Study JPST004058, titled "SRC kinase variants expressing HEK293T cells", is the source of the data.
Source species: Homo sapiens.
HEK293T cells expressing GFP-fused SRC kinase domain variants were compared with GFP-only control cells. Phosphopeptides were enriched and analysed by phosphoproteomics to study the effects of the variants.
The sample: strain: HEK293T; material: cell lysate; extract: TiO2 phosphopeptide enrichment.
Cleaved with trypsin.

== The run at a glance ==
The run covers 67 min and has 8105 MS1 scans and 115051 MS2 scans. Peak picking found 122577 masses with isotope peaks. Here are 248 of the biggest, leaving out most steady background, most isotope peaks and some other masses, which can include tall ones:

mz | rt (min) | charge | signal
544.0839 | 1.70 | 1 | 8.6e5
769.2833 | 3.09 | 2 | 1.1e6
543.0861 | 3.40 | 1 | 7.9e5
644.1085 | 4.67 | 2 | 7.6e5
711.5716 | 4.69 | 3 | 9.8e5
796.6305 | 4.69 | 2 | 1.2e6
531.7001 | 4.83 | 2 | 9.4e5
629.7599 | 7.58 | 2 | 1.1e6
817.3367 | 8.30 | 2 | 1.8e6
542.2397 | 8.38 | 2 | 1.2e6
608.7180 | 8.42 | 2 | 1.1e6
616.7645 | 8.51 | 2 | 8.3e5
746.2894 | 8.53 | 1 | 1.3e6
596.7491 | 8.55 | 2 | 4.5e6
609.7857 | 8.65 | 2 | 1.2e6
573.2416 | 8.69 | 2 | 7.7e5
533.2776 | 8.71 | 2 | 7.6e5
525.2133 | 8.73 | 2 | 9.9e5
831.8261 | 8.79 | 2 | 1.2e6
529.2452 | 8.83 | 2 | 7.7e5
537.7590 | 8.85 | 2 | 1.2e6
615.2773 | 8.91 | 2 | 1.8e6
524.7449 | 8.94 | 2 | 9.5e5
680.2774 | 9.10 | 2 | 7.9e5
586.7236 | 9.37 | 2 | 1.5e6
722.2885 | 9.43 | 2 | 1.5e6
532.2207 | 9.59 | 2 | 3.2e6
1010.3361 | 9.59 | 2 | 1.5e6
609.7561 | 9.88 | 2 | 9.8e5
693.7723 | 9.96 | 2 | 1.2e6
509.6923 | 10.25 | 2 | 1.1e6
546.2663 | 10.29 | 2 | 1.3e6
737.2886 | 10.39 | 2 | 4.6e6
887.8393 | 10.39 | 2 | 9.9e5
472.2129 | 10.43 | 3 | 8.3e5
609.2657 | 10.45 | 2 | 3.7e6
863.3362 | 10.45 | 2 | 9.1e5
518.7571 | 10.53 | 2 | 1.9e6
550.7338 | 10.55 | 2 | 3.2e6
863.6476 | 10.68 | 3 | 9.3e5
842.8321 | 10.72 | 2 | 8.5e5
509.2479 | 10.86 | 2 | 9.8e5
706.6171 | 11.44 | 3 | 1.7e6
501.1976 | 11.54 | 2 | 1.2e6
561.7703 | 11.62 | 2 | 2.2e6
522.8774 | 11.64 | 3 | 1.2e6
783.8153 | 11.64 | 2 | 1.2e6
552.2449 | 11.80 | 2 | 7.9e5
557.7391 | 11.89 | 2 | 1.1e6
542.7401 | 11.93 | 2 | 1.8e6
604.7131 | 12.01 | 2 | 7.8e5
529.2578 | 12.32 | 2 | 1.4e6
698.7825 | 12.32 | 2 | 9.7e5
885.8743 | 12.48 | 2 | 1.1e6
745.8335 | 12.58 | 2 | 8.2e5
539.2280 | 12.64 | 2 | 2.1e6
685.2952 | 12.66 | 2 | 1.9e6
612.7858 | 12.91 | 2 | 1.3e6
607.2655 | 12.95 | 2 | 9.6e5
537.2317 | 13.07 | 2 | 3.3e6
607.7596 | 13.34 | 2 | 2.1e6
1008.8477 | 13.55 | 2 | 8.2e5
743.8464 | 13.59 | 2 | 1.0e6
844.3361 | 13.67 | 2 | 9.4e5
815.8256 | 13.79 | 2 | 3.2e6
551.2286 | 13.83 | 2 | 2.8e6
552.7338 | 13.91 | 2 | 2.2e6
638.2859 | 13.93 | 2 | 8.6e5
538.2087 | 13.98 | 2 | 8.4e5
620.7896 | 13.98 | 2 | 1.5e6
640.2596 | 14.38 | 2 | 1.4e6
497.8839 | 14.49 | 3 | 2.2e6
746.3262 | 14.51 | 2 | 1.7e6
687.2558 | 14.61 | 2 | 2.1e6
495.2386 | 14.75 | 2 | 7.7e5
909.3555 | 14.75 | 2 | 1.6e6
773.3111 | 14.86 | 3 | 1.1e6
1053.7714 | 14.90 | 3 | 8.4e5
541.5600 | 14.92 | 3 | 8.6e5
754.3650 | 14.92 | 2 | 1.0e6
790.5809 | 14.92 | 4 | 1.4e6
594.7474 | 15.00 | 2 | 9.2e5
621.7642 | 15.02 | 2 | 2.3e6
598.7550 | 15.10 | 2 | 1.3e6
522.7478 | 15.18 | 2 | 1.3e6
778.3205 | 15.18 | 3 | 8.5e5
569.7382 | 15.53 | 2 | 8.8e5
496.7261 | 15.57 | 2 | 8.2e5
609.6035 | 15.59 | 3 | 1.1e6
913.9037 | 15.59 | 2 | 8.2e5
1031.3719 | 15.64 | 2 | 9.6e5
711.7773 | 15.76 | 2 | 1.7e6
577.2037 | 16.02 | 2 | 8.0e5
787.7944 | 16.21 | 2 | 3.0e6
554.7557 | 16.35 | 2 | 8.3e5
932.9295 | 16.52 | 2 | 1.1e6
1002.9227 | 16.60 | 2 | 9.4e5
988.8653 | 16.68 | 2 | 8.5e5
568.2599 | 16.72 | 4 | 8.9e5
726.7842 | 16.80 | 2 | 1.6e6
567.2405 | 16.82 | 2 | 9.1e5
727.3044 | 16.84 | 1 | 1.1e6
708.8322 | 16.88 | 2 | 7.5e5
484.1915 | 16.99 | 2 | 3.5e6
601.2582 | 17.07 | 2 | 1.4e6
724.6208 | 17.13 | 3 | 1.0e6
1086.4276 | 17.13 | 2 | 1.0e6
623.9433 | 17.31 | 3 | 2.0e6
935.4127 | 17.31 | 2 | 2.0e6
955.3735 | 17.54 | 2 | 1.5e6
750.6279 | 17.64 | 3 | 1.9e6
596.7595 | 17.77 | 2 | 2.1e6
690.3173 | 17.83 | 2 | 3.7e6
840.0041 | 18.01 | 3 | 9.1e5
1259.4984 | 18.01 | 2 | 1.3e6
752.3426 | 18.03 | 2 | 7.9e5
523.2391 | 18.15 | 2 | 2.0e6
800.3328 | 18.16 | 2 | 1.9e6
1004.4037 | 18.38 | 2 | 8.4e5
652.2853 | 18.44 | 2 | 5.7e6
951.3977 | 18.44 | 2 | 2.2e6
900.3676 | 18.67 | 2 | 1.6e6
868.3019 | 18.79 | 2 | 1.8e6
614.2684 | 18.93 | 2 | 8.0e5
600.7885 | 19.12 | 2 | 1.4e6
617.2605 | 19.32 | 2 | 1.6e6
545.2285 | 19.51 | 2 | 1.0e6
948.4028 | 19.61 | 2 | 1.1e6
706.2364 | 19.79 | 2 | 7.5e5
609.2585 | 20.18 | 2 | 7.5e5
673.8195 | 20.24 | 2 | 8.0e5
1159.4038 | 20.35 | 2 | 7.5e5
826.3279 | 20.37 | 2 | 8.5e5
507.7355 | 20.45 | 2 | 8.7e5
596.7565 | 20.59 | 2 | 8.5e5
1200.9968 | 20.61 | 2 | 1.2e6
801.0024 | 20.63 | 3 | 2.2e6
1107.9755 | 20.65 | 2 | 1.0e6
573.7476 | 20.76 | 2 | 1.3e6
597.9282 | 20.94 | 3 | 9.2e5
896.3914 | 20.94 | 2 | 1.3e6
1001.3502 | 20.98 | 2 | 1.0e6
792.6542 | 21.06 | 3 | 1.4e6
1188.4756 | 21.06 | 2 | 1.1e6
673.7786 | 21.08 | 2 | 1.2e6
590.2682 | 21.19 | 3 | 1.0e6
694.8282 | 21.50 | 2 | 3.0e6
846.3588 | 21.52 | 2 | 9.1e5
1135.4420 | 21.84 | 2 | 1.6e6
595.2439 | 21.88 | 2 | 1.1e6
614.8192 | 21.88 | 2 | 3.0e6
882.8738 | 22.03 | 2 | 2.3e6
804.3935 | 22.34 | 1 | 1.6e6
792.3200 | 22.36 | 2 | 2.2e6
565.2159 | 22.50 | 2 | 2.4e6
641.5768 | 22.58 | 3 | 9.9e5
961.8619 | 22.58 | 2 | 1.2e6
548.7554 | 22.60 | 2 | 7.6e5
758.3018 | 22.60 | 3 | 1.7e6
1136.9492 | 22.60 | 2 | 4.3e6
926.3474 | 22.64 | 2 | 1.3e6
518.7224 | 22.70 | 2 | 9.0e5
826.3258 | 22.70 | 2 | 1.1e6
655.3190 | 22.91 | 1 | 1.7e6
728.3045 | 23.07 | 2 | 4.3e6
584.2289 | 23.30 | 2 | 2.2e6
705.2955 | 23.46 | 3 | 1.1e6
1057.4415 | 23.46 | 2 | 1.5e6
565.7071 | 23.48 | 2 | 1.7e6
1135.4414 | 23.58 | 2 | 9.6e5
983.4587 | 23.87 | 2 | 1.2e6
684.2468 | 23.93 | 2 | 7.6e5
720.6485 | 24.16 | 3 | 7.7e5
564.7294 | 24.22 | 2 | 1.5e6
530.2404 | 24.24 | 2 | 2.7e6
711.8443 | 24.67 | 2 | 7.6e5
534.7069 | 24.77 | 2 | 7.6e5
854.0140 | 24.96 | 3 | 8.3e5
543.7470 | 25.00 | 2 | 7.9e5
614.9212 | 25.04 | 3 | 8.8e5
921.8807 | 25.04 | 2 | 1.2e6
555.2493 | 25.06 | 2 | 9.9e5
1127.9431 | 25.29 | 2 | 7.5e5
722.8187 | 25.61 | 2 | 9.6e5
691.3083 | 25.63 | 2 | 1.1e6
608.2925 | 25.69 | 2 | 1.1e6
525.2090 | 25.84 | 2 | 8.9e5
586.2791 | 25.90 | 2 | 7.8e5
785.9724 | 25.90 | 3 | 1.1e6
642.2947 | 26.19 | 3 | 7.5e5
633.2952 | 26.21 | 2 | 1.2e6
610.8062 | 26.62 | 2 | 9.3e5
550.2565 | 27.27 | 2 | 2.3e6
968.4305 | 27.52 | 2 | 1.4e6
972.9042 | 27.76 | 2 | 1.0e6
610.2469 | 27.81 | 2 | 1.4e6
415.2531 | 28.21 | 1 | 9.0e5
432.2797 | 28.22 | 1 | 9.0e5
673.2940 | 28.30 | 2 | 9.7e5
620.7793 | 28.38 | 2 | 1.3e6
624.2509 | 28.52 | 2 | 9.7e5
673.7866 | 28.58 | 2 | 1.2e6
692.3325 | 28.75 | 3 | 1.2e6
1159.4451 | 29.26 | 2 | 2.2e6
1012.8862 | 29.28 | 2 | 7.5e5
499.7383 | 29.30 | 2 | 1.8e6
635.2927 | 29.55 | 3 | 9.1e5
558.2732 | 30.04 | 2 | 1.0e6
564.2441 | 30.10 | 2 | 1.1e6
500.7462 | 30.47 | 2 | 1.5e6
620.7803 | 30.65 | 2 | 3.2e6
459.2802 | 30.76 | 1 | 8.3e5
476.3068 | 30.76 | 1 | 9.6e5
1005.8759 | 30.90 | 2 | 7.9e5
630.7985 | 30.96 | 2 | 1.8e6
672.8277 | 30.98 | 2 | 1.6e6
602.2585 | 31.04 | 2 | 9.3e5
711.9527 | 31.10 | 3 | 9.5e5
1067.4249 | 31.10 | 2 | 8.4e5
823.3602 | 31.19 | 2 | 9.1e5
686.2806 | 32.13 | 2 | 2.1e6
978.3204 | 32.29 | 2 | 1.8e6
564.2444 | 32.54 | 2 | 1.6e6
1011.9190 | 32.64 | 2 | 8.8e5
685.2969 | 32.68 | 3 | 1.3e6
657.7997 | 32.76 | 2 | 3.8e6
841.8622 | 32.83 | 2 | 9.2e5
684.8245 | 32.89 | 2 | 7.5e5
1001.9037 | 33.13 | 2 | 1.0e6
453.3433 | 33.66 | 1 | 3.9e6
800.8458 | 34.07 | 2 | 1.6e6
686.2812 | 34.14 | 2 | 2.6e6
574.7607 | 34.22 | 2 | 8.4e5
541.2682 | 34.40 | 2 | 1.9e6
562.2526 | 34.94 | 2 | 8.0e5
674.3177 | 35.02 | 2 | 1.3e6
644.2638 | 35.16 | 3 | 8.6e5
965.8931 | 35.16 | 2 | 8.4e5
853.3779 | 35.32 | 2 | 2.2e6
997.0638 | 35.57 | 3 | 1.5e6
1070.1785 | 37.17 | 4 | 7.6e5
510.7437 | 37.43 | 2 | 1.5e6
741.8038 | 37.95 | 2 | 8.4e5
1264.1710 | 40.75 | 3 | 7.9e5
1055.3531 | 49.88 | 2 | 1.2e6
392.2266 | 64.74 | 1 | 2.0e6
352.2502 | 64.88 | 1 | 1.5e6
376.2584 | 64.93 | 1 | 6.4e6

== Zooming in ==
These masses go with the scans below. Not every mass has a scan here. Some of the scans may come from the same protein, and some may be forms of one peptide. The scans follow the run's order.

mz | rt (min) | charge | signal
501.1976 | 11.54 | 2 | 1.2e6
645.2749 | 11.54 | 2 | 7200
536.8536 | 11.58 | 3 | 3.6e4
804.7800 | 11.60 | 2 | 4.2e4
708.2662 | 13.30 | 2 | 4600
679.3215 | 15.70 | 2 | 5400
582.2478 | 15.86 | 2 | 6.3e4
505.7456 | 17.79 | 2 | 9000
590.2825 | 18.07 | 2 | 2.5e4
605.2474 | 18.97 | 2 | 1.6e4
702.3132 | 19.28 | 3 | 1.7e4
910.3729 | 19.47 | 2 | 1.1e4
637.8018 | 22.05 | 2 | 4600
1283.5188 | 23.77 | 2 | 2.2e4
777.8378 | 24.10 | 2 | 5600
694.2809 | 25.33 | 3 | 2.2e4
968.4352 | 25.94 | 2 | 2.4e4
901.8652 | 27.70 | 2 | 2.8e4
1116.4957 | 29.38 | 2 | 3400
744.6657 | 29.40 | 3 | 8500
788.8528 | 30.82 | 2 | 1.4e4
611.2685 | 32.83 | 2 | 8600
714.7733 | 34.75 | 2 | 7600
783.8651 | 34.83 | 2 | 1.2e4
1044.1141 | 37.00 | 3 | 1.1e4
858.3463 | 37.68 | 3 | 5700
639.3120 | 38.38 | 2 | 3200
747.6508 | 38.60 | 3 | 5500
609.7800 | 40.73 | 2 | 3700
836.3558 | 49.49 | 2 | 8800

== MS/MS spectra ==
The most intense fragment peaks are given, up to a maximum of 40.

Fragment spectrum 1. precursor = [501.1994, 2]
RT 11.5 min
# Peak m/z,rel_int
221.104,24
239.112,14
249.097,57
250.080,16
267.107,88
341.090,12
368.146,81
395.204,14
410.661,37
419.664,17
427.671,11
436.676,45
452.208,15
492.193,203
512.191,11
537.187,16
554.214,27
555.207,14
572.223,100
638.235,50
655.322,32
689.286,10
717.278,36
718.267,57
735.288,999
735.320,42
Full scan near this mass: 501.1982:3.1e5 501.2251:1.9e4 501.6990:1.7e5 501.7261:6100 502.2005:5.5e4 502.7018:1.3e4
Candidates:
  EHPY(ph)GRY - 0.99
Protein: KH domain-containing, RNA-binding, signal transduction-associated protein 1 (KHDRBS1, Q07666) (or a close relative)
Ion assignments: a2+ at 239.112; b2-H2O+ at 249.097; b2+ at 267.107; PY(ph) internal at 341.090; y5++ at 368.146; y3+ at 395.204; b6++ at 410.661; y6++ at 436.676; p-H3PO4++ at 452.208; p-H2O++ at 492.193; PY(ph)GR internal at 554.214; y4+ at 638.235; y5-NH3+ at 718.267; y5+ at 735.288

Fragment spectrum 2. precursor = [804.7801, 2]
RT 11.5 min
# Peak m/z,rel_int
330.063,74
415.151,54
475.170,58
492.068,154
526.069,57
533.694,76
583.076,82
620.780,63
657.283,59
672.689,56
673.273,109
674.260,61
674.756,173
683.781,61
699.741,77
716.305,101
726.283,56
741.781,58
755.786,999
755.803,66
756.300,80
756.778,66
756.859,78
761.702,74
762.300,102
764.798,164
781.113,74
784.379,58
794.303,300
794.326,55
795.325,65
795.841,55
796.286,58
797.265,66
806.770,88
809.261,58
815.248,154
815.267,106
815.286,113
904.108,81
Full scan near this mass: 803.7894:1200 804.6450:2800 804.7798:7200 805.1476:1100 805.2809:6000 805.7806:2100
Candidates:
  GAY(ph)REHPY(ph)GRY(ph) - 0.25
  anything else - 0.75
Protein: KH domain-containing, RNA-binding, signal transduction-associated protein 1 (KHDRBS1, Q07666), if the peptide is right
Ion assignments: y3+ at 475.170; b10++ at 674.260; p-H3PO4++ at 755.786; b6+ at 794.303; y5+ at 815.248

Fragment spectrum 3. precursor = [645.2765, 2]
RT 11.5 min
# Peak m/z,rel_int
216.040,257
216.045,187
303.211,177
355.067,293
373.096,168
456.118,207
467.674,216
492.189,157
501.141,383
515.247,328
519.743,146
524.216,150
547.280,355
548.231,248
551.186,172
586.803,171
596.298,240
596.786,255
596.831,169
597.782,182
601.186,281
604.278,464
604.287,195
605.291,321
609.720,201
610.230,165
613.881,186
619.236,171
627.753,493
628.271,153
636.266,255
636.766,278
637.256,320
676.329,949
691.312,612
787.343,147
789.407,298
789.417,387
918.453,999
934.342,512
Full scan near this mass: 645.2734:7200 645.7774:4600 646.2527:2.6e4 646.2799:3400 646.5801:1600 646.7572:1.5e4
Candidates:
  Y(ph)QEIEEDRK - 0.99
Protein: Coiled-coil domain-containing protein 9 (CCDC9, Q9Y3X0)
Ion assignments: a1+ at 216.040; y2+ at 303.211; b2-NH3+ at 355.067; b3+ at 501.141; y8-NH3++ at 515.247; y4+ at 547.280; p-H2O++ at 636.266; p-NH3++ at 636.766; y5+ at 676.329; y6+ at 789.407; y7+ at 918.453

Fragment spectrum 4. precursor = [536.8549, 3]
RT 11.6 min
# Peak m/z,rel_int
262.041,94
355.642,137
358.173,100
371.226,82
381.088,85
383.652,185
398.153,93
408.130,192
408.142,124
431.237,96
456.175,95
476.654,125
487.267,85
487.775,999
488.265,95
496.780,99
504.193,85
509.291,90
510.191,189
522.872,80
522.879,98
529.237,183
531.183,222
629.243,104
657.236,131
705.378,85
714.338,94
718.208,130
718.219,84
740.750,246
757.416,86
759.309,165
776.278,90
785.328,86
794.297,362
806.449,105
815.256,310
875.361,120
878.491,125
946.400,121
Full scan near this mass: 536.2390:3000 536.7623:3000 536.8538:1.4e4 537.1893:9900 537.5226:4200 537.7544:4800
Candidates:
  GAY(ph)REHPY(ph)GRY(ph) - 0.98
Protein: KH domain-containing, RNA-binding, signal transduction-associated protein 1 (KHDRBS1, Q07666)
Ion assignments: y5++ at 408.130; y6++ at 476.654; p-H3PO4+++ at 504.193; b4-H2O+ at 510.191; p-NH3+++ at 531.183; a5+ at 629.243; b5+ at 657.236; y4+ at 718.208; y9++ at 740.750; y10++ at 776.278; b6+ at 794.297; y5+ at 815.256

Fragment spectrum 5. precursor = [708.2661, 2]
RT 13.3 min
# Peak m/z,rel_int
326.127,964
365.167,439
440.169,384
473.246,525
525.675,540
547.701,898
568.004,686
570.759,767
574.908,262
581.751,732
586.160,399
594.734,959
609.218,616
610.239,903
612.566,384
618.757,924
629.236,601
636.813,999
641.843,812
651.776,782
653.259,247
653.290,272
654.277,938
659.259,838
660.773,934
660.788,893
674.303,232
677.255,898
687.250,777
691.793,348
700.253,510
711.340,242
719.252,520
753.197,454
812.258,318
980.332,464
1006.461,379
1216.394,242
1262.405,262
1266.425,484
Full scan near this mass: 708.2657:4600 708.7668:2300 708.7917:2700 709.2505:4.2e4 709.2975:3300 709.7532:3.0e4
Candidates:
  GHMNY(ph)EGPGM(ox)AR - 0.85
  anything else - 0.15
Protein: Serine/threonine-protein kinase WNK1 (WNK1, Q9H4A3)
Ion assignments: b3+ at 326.127; b4+ at 440.169; b6+ at 812.258

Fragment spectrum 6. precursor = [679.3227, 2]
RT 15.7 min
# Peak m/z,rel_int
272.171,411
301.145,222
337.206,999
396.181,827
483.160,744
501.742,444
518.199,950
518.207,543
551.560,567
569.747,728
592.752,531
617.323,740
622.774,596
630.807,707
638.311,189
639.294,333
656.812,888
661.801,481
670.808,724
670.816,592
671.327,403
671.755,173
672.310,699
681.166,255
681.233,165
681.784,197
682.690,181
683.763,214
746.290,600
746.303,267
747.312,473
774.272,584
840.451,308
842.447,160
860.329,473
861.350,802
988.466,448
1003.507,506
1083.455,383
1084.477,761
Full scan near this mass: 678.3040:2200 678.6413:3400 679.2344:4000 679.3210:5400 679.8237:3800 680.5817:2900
Candidates:
  SNVS(ph)LLEPYQK - 0.20
  SNVSLLEPY(ph)QK - 0.15
  RTTMAT(ph)RTSPR - 0.10
  S(ph)NVSLLEPYQK - 0.05
  anything else - 0.50
Protein: Homeodomain-interacting protein kinase 1 (HIPK1, Q86Z02), if the peptide is right
Ion assignments under the best match: b3+ at 301.145; p-NH3++ at 670.808; b9+ at 1083.455

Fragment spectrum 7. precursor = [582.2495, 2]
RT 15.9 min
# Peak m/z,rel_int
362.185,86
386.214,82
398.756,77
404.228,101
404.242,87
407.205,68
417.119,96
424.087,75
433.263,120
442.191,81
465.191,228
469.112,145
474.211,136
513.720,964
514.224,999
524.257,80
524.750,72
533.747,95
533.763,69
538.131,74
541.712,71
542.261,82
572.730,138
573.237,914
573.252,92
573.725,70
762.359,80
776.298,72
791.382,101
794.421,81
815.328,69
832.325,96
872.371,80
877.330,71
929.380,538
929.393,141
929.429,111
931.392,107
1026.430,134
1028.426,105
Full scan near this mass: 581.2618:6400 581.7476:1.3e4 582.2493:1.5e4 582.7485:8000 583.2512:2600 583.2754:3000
Candidates:
  HPPGDEIY(ph)R - 0.90
Protein: Histone acetyltransferase KAT7 (KAT7, O95251)
Ion assignments: y7++ at 465.191; y8++ at 513.720; y8++ isotope at 514.224; p-H2O++ at 573.237; y6+ at 832.325; y7+ at 929.380; y8+ at 1026.430

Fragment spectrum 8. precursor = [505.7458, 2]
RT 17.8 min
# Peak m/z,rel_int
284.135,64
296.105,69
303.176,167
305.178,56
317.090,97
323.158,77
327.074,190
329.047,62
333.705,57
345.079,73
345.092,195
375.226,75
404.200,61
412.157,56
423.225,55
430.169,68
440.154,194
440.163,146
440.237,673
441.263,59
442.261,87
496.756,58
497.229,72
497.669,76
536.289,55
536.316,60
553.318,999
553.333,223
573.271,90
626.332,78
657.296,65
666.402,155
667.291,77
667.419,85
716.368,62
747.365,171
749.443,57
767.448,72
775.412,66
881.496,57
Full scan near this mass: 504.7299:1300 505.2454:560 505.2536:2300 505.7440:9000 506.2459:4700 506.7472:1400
Candidates:
  Y(ph)TILHQR - 0.99
Protein: DNA polymerase epsilon subunit 2 (POLE2, P56282)
Ion assignments: y2+ at 303.176; a2+ at 317.090; b2-H2O+ at 327.074; y5++ at 333.705; b2+ at 345.079; y6-H2O++ at 375.226; a3+ at 430.169; b3-H2O+ at 440.154; y3+ at 440.237; p-NH3++ at 497.229; y4-NH3+ at 536.289; y4+ at 553.318; y5+ at 666.402; y6-H2O+ at 749.443; y6+ at 767.448

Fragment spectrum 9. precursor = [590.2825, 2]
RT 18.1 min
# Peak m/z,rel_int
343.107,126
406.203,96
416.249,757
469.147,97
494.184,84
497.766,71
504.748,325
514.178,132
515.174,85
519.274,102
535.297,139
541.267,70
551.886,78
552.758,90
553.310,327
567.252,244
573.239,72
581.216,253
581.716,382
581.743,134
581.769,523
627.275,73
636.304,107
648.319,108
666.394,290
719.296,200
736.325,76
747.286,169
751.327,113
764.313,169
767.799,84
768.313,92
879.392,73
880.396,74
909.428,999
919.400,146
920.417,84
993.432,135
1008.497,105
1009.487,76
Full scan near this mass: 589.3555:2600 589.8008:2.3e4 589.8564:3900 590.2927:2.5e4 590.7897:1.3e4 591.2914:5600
Candidates:
  GNVY(ph)IHPTAK - 0.99
Protein: Mannose-1-phosphate guanylyltransferase regulatory subunit alpha (GMPPA, Q96IJ6)
Ion assignments: VY(ph) internal at 343.107; y4+ at 416.249; Y(ph)IH internal at 494.184; y8++ at 504.748; b4+ at 514.178; y5-H2O+ at 535.297; y9-H2O++ at 552.758; y5+ at 553.310; p-NH3++ at 581.769; y6+ at 666.394; b6-NH3+ at 747.286; b6+ at 764.313; y7+ at 909.428; y8+ at 1008.497

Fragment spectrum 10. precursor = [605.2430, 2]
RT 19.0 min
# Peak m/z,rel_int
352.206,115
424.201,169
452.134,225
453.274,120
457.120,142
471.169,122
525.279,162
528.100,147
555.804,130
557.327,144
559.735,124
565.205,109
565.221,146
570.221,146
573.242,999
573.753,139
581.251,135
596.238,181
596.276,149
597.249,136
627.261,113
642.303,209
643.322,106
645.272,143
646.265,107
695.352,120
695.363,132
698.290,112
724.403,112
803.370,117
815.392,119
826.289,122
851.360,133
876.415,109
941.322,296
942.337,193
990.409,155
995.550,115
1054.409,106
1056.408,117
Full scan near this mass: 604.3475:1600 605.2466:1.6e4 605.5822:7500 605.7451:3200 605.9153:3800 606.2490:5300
Candidates:
  Y(ph)AHLNM(ox)DLH - 0.99
Protein: KH domain-containing, RNA-binding, signal transduction-associated protein 1 (KHDRBS1, Q07666)
Ion assignments: b3+ at 452.134; b7++ at 471.169; b4+ at 565.221; p-CH4SO++ at 573.242; p-H2O++ at 596.238; y5-H2O+ at 627.261; y5+ at 645.272; b6+ at 826.289; b7+ at 941.322; b8-CH4SO+ at 990.409; b8+ at 1054.409

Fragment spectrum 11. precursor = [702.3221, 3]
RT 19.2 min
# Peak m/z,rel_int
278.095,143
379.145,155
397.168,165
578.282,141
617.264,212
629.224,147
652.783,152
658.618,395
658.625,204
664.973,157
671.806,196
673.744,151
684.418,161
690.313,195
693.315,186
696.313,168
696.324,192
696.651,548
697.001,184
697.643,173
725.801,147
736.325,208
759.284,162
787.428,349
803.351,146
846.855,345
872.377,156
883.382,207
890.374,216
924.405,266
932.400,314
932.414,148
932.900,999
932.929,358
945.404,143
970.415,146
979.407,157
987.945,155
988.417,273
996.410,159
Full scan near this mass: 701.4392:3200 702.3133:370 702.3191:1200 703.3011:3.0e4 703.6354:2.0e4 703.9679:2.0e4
Candidates:
  LQTASDESY(ph)KDPTNIQSK - 0.50
  anything else - 0.50
Protein: Spectrin alpha chain, non-erythrocytic 1 (SPTAN1, Q13813), if the peptide is right
Ion assignments: y11-H2O++ at 671.806; p-H2O+++ at 696.313; p-NH3+++ at 696.651; y12-H2O++ at 736.325; y7+ at 787.428; b15++ at 872.377; y16++ at 932.400

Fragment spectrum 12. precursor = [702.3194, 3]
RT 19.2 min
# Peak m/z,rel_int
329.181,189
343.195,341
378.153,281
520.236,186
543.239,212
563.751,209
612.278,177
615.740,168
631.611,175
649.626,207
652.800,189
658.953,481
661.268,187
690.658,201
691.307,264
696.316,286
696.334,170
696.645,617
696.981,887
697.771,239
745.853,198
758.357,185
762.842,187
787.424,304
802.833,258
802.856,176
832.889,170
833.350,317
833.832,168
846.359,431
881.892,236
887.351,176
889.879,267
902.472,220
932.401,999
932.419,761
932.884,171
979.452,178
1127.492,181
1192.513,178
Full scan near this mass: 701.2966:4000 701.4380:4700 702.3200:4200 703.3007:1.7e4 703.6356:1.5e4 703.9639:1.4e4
Candidates:
  LQTASDESY(ph)KDPTNIQSK - 0.70
  LQTASDES(ph)YKDPTNIQSK - 0.10
  anything else - 0.20
Protein: Spectrin alpha chain, non-erythrocytic 1 (SPTAN1, Q13813)
Ion assignments under the best match: TNI internal at 329.181; b3+ at 343.195; p-H2O+++ at 696.316; p-NH3+++ at 696.645; p-NH3+++ isotope at 696.981; y7+ at 787.424; y13++ at 802.856; y14++ at 846.359; y15++ at 881.892; y8+ at 902.472; y16++ at 932.401

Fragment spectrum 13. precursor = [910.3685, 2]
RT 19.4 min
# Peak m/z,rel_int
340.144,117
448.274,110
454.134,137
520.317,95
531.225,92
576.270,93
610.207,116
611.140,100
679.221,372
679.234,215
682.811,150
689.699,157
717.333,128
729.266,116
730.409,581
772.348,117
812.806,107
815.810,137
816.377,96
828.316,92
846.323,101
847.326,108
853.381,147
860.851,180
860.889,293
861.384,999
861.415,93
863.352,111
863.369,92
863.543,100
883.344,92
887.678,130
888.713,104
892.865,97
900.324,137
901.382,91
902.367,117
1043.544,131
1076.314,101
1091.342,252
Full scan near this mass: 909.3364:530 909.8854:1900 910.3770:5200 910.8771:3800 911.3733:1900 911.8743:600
Candidates:
  KC(cam)S(ph)PGS(ph)PTDPNATLSK - 0.90
Protein: Forkhead box protein J2 (FOXJ2, Q9P0K8)
Ion assignments: y4+ at 448.274; b5+ at 610.207; b6-H3PO4+ at 679.221; y13++ at 682.811; y7+ at 730.409; b15-H2O++ at 828.316; y15++ at 846.323; p-H3PO4++ at 861.384; y10+ at 1043.544

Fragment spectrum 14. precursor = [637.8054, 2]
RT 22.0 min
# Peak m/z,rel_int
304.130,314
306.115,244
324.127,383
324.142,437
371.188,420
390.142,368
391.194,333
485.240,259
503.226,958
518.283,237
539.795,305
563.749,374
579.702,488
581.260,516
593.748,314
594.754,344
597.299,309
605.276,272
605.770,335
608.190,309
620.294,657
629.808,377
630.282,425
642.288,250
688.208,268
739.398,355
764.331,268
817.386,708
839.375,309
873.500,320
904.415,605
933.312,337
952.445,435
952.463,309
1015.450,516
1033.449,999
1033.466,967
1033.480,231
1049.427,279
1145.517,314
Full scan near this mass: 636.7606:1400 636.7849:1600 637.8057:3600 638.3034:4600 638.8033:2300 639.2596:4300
Candidates:
  IQESSQVLY(ph)K - 0.99
Protein: tRNA (32-2'-O)-methyltransferase regulator THADA (THADA, Q6YHU6)
Ion assignments: b3+ at 371.188; y2+ at 390.142; y3+ at 503.226; y9++ at 581.260; y6+ at 817.386; y7+ at 904.415; y8-H2O+ at 1015.450; y8+ at 1033.466

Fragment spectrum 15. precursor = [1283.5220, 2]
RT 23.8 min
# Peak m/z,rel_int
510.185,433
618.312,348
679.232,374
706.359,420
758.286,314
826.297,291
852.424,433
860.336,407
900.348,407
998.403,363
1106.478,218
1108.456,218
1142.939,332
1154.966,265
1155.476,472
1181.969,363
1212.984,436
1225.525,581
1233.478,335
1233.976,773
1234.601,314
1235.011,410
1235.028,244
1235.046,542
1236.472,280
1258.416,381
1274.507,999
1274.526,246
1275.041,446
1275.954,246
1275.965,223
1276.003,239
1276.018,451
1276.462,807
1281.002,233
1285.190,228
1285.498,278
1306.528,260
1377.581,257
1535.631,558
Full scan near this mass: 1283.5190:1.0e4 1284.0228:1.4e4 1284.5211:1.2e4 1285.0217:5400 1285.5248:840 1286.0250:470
Candidates:
  AADSQNSGEGNTGAAESS(ph)FSQEVSR - 0.50
  AADSQNSGEGNTGAAES(ph)SFSQEVSR - 0.30
  anything else - 0.20
Protein: Nucleoprotein TPR (TPR, P12270)
Ion assignments under the best match: y5+ at 618.312; y7+ at 852.424; b9+ at 860.336; y22++ at 1154.966; y22++ isotope at 1155.476; p-H2O++ at 1274.507; y11+ at 1306.528; y14+ at 1535.631

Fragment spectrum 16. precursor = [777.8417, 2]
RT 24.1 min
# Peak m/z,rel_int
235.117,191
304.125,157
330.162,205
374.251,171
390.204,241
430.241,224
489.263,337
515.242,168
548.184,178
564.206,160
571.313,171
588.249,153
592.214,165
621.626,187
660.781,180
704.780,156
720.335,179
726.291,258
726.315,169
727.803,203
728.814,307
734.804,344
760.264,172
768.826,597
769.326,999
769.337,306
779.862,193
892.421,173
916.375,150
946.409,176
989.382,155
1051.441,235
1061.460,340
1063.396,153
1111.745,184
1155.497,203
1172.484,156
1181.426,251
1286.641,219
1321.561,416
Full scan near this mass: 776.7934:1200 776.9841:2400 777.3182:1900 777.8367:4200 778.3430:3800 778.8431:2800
Candidates:
  PHMQTY(ph)EVDLNK - 0.40
  anything else - 0.60
Protein: Succinate dehydrogenase [ubiquinone] iron-sulfur subunit, mitochondrial (SDHB, P21912), if the peptide is right
Ion assignments: b2+ at 235.117; y4+ at 489.263; y10++ at 660.781; b11++ at 704.780; p-H2O++ at 768.826; p-NH3++ at 769.326; y8+ at 1061.460; y9-NH3+ at 1172.484; b9+ at 1181.426

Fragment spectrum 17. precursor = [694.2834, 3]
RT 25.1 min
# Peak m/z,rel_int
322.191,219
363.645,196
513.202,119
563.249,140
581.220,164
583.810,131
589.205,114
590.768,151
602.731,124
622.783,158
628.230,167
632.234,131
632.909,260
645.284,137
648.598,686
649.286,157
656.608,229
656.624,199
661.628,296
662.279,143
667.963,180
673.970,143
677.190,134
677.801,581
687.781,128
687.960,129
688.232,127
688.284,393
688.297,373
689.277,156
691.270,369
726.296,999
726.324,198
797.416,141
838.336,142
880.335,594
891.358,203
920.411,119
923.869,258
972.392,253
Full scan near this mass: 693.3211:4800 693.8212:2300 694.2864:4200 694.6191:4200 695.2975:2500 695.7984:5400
Candidates:
  HPPDEDFRS(ph)PQEEDFR - 0.90
Protein: RNA-binding protein 12B (RBM12B, Q8IXT5)
Ion assignments: y2+ at 322.191; b9++ at 581.220; y15+++ at 648.598; p-H3PO4+++ at 661.628; p-H2O+++ at 688.284; b6+ at 691.270; b7+ at 838.336; b14++ at 880.335; y7+ at 920.411; y14++ at 923.869; y15++ at 972.392

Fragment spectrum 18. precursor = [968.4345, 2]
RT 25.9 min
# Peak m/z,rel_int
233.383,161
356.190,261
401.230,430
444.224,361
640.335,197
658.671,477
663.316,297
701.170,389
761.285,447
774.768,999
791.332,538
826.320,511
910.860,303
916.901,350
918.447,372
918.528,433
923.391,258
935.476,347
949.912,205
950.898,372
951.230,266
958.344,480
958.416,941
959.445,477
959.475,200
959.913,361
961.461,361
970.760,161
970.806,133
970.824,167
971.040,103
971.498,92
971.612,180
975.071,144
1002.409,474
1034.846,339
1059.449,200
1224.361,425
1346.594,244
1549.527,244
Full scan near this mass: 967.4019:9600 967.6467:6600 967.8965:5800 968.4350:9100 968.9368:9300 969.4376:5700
Candidates:
  NLQSFGTEEPAY(ph)STRR - 0.30
  NLQSFGTEEPAYS(ph)TRR - 0.15
  NLQSFGTEEPAYST(ph)RR - 0.10
  anything else - 0.45
Protein: Histone acetyltransferase KAT7 (KAT7, O95251), if the peptide is right
Ion assignments under the best match: b3+ at 356.190; p-H2O++ at 959.445; p-NH3++ at 959.913; y8+ at 1059.449; y11+ at 1346.594

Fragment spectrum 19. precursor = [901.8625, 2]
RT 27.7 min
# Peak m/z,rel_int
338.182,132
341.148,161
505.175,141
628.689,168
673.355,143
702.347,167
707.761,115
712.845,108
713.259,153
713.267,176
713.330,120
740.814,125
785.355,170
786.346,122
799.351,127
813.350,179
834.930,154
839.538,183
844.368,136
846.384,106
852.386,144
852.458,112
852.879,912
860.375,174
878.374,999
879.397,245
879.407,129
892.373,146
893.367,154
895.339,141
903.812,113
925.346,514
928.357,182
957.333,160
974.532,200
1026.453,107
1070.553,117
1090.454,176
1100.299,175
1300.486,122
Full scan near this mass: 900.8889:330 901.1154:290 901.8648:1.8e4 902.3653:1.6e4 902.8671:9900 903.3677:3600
Candidates:
  Y(ph)RSPEPDPY(ph)LSYR - 0.30
  YRS(ph)PEPDPY(ph)LSYR - 0.20
  YRS(ph)PEPDPYLSY(ph)R - 0.15
  Y(ph)RSPEPDPYLSY(ph)R - 0.10
  anything else - 0.25
Protein: Dual specificity protein kinase CLK3 (CLK3, P49761), if the peptide is right
Ion assignments under the best match: y2+ at 338.182; b5+ at 713.267; p-H3PO4++ at 852.879; y6-H2O+ at 860.375; y6+ at 878.374; b7+ at 925.346; y8+ at 1090.454

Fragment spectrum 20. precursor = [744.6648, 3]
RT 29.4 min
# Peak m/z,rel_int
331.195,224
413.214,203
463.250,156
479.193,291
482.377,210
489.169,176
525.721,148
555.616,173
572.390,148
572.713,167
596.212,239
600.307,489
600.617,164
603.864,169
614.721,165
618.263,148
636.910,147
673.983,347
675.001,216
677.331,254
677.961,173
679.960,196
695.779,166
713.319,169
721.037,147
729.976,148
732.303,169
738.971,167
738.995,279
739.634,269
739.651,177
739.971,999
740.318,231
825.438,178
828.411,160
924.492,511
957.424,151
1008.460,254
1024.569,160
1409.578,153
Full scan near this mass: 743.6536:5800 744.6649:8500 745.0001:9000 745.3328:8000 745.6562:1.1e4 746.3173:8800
Candidates:
  TDVQRPQVVEY(ph)C(cam)VVC(cam)GDK - 0.90
Protein: Nuclear receptor subfamily 2 group C member 2 (NR2C2, P49116)
Ion assignments: b7++ at 413.214; y4+ at 479.193; y9-H2O++ at 596.212; b5+ at 600.307; y6+ at 677.331; y11-NH3++ at 695.779; p-NH3+++ at 738.995; b8+ at 924.492; b15++ at 957.424; y16++ at 1008.460

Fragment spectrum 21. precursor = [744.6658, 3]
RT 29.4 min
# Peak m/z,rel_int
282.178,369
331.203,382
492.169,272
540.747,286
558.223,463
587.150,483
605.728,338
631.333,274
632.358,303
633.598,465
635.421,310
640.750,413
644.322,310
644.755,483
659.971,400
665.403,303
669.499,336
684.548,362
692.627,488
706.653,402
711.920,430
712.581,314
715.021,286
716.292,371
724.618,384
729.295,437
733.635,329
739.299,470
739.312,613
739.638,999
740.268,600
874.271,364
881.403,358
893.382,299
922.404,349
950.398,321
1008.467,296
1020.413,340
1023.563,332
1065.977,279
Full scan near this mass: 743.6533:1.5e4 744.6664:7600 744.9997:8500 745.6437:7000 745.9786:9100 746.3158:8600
Candidates:
  TDVQRPQVVEY(ph)C(cam)VVC(cam)GDK - 0.60
  anything else - 0.40
Protein: Nuclear receptor subfamily 2 group C member 2 (NR2C2, P49116), if the peptide is right
Ion assignments: y15-NH3++ at 950.398; y16++ at 1008.467; b9+ at 1023.563; y17++ at 1065.977

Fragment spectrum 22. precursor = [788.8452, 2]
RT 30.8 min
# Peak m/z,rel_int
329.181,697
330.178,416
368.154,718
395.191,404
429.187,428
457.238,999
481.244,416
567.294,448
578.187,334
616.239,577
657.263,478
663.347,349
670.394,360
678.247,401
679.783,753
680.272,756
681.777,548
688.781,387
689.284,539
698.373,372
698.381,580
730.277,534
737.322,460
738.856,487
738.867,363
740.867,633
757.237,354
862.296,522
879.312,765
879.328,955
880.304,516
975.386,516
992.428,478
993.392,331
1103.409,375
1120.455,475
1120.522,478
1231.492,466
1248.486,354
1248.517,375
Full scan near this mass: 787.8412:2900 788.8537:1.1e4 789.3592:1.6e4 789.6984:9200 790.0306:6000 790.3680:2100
Candidates:
  SLQQQLSDVC(cam)Y(ph)R - 0.90
Protein: SEC14 domain and spectrin repeat-containing protein 1 (SESTD1, Q86VW0)
Ion assignments: b3+ at 329.181; b4+ at 457.238; b5-H2O+ at 567.294; y3+ at 578.187; y9-NH3++ at 616.239; a6+ at 670.394; y10-H2O++ at 679.783; y10-NH3++ at 680.272; y10++ at 688.781; y10++ isotope at 689.284; b6+ at 698.381; y6-NH3+ at 862.296; y6+ at 879.312; y8-NH3+ at 1103.409; y8+ at 1120.455; y9-NH3+ at 1231.492; y9+ at 1248.517

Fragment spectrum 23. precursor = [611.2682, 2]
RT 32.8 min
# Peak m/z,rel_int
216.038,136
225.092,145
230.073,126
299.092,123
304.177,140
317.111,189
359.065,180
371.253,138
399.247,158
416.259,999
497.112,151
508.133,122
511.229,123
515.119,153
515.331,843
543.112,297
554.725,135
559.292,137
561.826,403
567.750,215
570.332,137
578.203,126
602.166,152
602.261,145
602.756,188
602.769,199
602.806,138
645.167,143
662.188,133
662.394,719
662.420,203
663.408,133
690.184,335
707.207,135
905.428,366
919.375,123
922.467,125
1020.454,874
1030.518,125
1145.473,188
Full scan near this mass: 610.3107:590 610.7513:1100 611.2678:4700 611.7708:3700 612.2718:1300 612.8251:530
Candidates:
  SNDY(ph)FVLQR - 0.99
Protein: TBC1 domain family member 8B (TBC1D8B, Q0IIM8)
Ion assignments: b3+ at 317.111; DY(ph) internal at 359.065; y3+ at 416.259; y4+ at 515.331; b4-NH3+ at 543.112; y8++ at 567.750; p-H2O++ at 602.261; p-NH3++ at 602.756; y5+ at 662.394; b5-NH3+ at 690.184; b5+ at 707.207; y6+ at 905.428; b7+ at 919.375; y7+ at 1020.454

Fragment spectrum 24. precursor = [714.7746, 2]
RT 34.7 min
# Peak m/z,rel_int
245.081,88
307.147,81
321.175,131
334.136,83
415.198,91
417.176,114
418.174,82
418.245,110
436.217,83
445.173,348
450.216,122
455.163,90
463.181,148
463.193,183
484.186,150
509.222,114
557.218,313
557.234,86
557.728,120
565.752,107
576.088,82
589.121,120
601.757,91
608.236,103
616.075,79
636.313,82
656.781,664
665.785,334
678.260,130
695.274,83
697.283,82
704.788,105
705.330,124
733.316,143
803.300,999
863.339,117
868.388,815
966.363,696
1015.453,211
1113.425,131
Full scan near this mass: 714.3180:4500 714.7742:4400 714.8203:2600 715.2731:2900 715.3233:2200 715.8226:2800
Candidates:
  EDAFYS(ph)WESSK - 0.95
Protein: Eukaryotic translation initiation factor 4 gamma 1 (EIF4G1, Q04637)
Ion assignments: b2+ at 245.081; y3+ at 321.175; DAF internal at 334.136; b4-H2O+ at 445.173; y4+ at 450.216; b4+ at 463.181; y8++ at 557.218; b5-H2O+ at 608.236; p-H3PO4++ at 665.785; b6-H3PO4+ at 695.274; y6-H3PO4+ at 705.330; y6+ at 803.300; y7-H3PO4+ at 868.388; y7+ at 966.363; y8-H3PO4+ at 1015.453; y8+ at 1113.425

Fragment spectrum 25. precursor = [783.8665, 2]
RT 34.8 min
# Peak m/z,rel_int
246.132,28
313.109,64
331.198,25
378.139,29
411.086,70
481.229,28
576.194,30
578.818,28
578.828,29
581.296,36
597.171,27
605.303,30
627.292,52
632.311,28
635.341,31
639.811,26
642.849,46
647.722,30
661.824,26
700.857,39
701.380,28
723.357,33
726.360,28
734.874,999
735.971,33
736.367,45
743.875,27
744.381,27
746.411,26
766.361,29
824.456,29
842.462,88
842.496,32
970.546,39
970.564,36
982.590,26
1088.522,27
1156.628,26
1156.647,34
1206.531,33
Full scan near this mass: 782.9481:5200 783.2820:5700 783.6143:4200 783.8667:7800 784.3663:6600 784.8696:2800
Candidates:
  S(ph)DQWKPLNLEEK - 0.90
Protein: Eukaryotic translation initiation factor 4 gamma 1 (EIF4G1, Q04637)
Ion assignments: b3-H3PO4+ at 313.109; b3+ at 411.086; y9++ at 578.818; b4+ at 597.171; b5-H3PO4+ at 627.292; y10++ at 642.849; b11-H3PO4++ at 661.824; p-H3PO4++ at 734.874; y7-H2O+ at 824.456; y7+ at 842.462; y8+ at 970.564; y9+ at 1156.628

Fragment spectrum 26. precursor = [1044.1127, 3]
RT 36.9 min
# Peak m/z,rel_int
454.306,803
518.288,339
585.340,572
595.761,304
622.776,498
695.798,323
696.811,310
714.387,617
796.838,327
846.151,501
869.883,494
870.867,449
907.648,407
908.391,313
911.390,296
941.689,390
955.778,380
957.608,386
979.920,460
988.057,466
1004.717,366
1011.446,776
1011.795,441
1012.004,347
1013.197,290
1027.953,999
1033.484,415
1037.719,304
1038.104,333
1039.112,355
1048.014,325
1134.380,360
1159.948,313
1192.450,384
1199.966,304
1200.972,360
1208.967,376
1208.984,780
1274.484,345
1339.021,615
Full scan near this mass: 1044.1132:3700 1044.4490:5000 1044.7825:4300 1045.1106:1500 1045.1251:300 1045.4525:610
Candidates:
  TREEEEDSTIEASDQVS(ph)DDTVEMPLPK - 0.45
  TREEEEDSTIEAS(ph)DQVSDDTVEMPLPK - 0.05
  anything else - 0.50
Protein: Nucleoprotein TPR (TPR, P12270), if the peptide is right
Ion assignments under the best match: y4+ at 454.306; y5+ at 585.340; b10++ at 595.761; b12++ at 695.798; y12-H2O++ at 696.811; y6+ at 714.387; b14++ at 796.838; y15++ at 870.867; p-H3PO4+++ at 1011.446; p-H2O+++ at 1038.104; b21-H2O++ at 1199.966; b21++ at 1208.984; b23++ at 1339.021

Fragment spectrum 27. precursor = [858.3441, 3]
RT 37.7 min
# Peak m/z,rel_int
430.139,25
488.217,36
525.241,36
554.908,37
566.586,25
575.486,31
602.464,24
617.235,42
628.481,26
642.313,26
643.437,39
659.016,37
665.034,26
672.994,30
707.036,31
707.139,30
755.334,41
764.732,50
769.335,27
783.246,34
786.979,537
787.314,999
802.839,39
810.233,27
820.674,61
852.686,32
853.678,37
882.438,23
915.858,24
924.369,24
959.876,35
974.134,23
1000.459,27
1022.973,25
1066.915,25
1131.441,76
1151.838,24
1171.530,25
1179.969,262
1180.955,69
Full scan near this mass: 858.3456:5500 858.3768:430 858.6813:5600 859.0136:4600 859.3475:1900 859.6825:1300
Candidates:
  DVPEDVAQEMVESGY(ph)VC(cam)EGDHK - 0.50
  DVPEDVAQEMVES(ph)GYVC(cam)EGDHK - 0.10
  anything else - 0.40
Protein: Serine/threonine-protein kinase WNK1 (WNK1, Q9H4A3), if the peptide is right
Ion assignments under the best match: y20+++ at 786.979; y20+++ isotope at 787.314; p-NH3+++ at 852.686; y15++ at 924.369; y16++ at 959.876; y18++ at 1066.915; y19++ at 1131.441; y20++ at 1179.969

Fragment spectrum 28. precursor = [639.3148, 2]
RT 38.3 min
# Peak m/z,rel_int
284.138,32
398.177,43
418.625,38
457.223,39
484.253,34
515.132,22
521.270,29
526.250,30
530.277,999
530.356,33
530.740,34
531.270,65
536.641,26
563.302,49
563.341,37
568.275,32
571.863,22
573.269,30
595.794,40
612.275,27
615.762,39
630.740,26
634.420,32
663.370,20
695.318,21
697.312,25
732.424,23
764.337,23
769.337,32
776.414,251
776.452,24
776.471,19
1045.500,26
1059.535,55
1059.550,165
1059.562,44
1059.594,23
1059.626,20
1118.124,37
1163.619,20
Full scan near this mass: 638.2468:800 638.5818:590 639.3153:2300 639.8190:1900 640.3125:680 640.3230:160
Candidates:
  SMPWNVDTLSK - 0.90
Protein: Hsp90 co-chaperone Cdc37 (CDC37, Q16543)
Ion assignments: PW internal at 284.138; y9-H2O++ at 521.270; y9++ at 530.277; y5+ at 563.302; y10++ at 595.794; PWNVD internal at 612.275; b6-H2O+ at 697.312; y7+ at 776.414; y9+ at 1059.550

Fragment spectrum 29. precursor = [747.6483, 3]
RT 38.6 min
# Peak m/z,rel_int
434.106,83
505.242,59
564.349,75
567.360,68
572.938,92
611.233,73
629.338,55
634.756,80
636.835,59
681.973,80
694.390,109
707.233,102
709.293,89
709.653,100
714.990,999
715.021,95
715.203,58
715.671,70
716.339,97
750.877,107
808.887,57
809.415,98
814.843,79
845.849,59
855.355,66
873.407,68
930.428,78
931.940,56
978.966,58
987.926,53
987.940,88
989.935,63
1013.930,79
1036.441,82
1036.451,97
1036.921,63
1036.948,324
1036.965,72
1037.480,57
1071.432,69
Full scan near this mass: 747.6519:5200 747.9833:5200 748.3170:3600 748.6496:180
Candidates:
  VS(ph)DDEDETHPNIDTASLFR - 0.75
  anything else - 0.25
Protein: Hsp90 co-chaperone Cdc37 (CDC37, Q16543), if the peptide is right
Ion assignments: b11-H3PO4++ at 611.233; y6+ at 694.390; p-H3PO4+++ at 714.990; y13++ at 750.877; y7+ at 809.415; y16++ at 930.428; y17++ at 987.940; y18++ at 1071.432

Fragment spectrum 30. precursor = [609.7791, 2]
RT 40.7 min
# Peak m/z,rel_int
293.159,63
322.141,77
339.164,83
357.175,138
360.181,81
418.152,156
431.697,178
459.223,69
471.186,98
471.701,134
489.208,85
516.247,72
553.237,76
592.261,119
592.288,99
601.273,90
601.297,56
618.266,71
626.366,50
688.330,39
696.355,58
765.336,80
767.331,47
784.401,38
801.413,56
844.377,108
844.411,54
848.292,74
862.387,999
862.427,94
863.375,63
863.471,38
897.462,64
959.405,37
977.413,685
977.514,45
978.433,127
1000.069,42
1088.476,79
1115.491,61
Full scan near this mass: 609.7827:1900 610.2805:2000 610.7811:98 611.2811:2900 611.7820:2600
Candidates:
  LQDPFSLY(ph)R - 0.99
Protein: Succinate dehydrogenase [ubiquinone] iron-sulfur subunit, mitochondrial (SDHB, P21912)
Ion assignments: b3-H2O+ at 339.164; b3+ at 357.175; y2+ at 418.152; y6++ at 431.697; y7++ at 489.208; y8++ at 553.237; p-NH3++ at 601.273; b5+ at 601.297; y4+ at 618.266; b6+ at 688.330; y5+ at 765.336; b7+ at 801.413; y6-H2O+ at 844.377; y6+ at 862.387; y7-H2O+ at 959.405; y7+ at 977.413

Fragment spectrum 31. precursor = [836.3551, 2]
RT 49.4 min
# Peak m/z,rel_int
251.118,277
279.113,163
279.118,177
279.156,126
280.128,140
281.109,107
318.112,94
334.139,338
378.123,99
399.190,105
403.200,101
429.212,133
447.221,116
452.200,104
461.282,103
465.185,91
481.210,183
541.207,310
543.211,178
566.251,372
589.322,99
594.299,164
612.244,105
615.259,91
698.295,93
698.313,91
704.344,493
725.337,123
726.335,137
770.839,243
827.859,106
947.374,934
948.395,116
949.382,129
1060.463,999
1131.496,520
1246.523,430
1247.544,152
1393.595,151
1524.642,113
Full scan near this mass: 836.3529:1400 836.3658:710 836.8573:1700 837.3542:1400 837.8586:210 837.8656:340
Candidates:
  MFFDALY(ph)DEDVVK - 0.99
Protein: Eukaryotic translation initiation factor 4 gamma 1 (EIF4G1, Q04637)
Ion assignments: a2+ at 251.118; b2+ at 279.118; FDA internal at 334.139; FDAL internal at 447.221; y7-H2O++ at 465.185; FFDA internal at 481.210; b4+ at 541.207; y9++ at 566.251; y5+ at 589.322; b5+ at 612.244; y10-NH3++ at 615.259; y6+ at 704.344; b6+ at 725.337; y12++ at 770.839; y7+ at 947.374; y8+ at 1060.463; y9+ at 1131.496; y10+ at 1246.523; y11+ at 1393.595

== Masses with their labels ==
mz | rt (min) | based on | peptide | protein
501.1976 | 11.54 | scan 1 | EHPY(ph)GRY | KHDRBS1 (or a close relative)
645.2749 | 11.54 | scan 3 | Y(ph)QEIEEDRK | CCDC9
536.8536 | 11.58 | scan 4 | GAY(ph)REHPY(ph)GRY(ph) | KHDRBS1
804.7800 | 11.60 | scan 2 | GAY(ph)REHPY(ph)GRY(ph) (only a guess) | KHDRBS1, if the peptide is right
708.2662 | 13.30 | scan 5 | GHMNY(ph)EGPGM(ox)AR | WNK1
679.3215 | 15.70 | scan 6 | SNVS(ph)LLEPYQK (only a guess) | HIPK1, if the peptide is right
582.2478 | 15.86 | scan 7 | HPPGDEIY(ph)R | KAT7
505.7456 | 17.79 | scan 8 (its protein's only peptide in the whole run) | Y(ph)TILHQR | POLE2 (rests on one peptide)
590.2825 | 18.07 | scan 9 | GNVY(ph)IHPTAK | GMPPA
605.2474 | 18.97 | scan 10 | Y(ph)AHLNM(ox)DLH | KHDRBS1
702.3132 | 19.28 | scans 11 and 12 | LQTASDESY(ph)KDPTNIQSK (site uncertain) | SPTAN1
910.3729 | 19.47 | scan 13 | KC(cam)S(ph)PGS(ph)PTDPNATLSK | FOXJ2
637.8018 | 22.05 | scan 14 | IQESSQVLY(ph)K | THADA
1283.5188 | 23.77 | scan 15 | AADSQNSGEGNTGAAESS(ph)FSQEVSR (site uncertain) | TPR
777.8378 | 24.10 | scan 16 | PHMQTY(ph)EVDLNK (only a guess) | SDHB, if the peptide is right
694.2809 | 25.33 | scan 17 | HPPDEDFRS(ph)PQEEDFR | RBM12B
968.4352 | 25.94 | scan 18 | NLQSFGTEEPAY(ph)STRR (only a guess) | KAT7, if the peptide is right
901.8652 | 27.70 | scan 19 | Y(ph)RSPEPDPY(ph)LSYR (only a guess) | CLK3, if the peptide is right
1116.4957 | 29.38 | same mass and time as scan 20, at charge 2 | TDVQRPQVVEY(ph)C(cam)VVC(cam)GDK | NR2C2
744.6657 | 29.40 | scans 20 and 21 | TDVQRPQVVEY(ph)C(cam)VVC(cam)GDK | NR2C2
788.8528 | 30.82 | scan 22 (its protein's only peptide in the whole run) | SLQQQLSDVC(cam)Y(ph)R | SESTD1 (rests on one peptide)
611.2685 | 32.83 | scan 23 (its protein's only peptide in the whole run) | SNDY(ph)FVLQR | TBC1D8B (rests on one peptide)
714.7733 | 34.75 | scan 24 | EDAFYS(ph)WESSK | EIF4G1
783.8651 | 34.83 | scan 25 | S(ph)DQWKPLNLEEK | EIF4G1
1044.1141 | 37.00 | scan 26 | TREEEEDSTIEASDQVS(ph)DDTVEMPLPK (only a guess) | TPR, if the peptide is right
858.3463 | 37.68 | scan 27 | DVPEDVAQEMVESGY(ph)VC(cam)EGDHK (uncertain) | WNK1, if the peptide is right
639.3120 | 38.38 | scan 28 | SMPWNVDTLSK | CDC37
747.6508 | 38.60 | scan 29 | VS(ph)DDEDETHPNIDTASLFR (uncertain) | CDC37, if the peptide is right
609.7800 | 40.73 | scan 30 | LQDPFSLY(ph)R | SDHB
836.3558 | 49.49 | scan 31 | MFFDALY(ph)DEDVVK | EIF4G1

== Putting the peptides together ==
- Scans 1, 4 and 10: 3 peptides of KH domain-containing, RNA-binding, signal transduction-associated protein 1 (KHDRBS1, Q07666). These scans cover residues 220-228 and 433-443 of its 443 residues. 1 of the peptides could also come from a close relative. Scan 2 may belong here too.
- Scans 24, 25 and 31: 3 peptides of Eukaryotic translation initiation factor 4 gamma 1 (EIF4G1, Q04637). These scans cover residues 598-609 and 1544-1567 of its 1599 residues.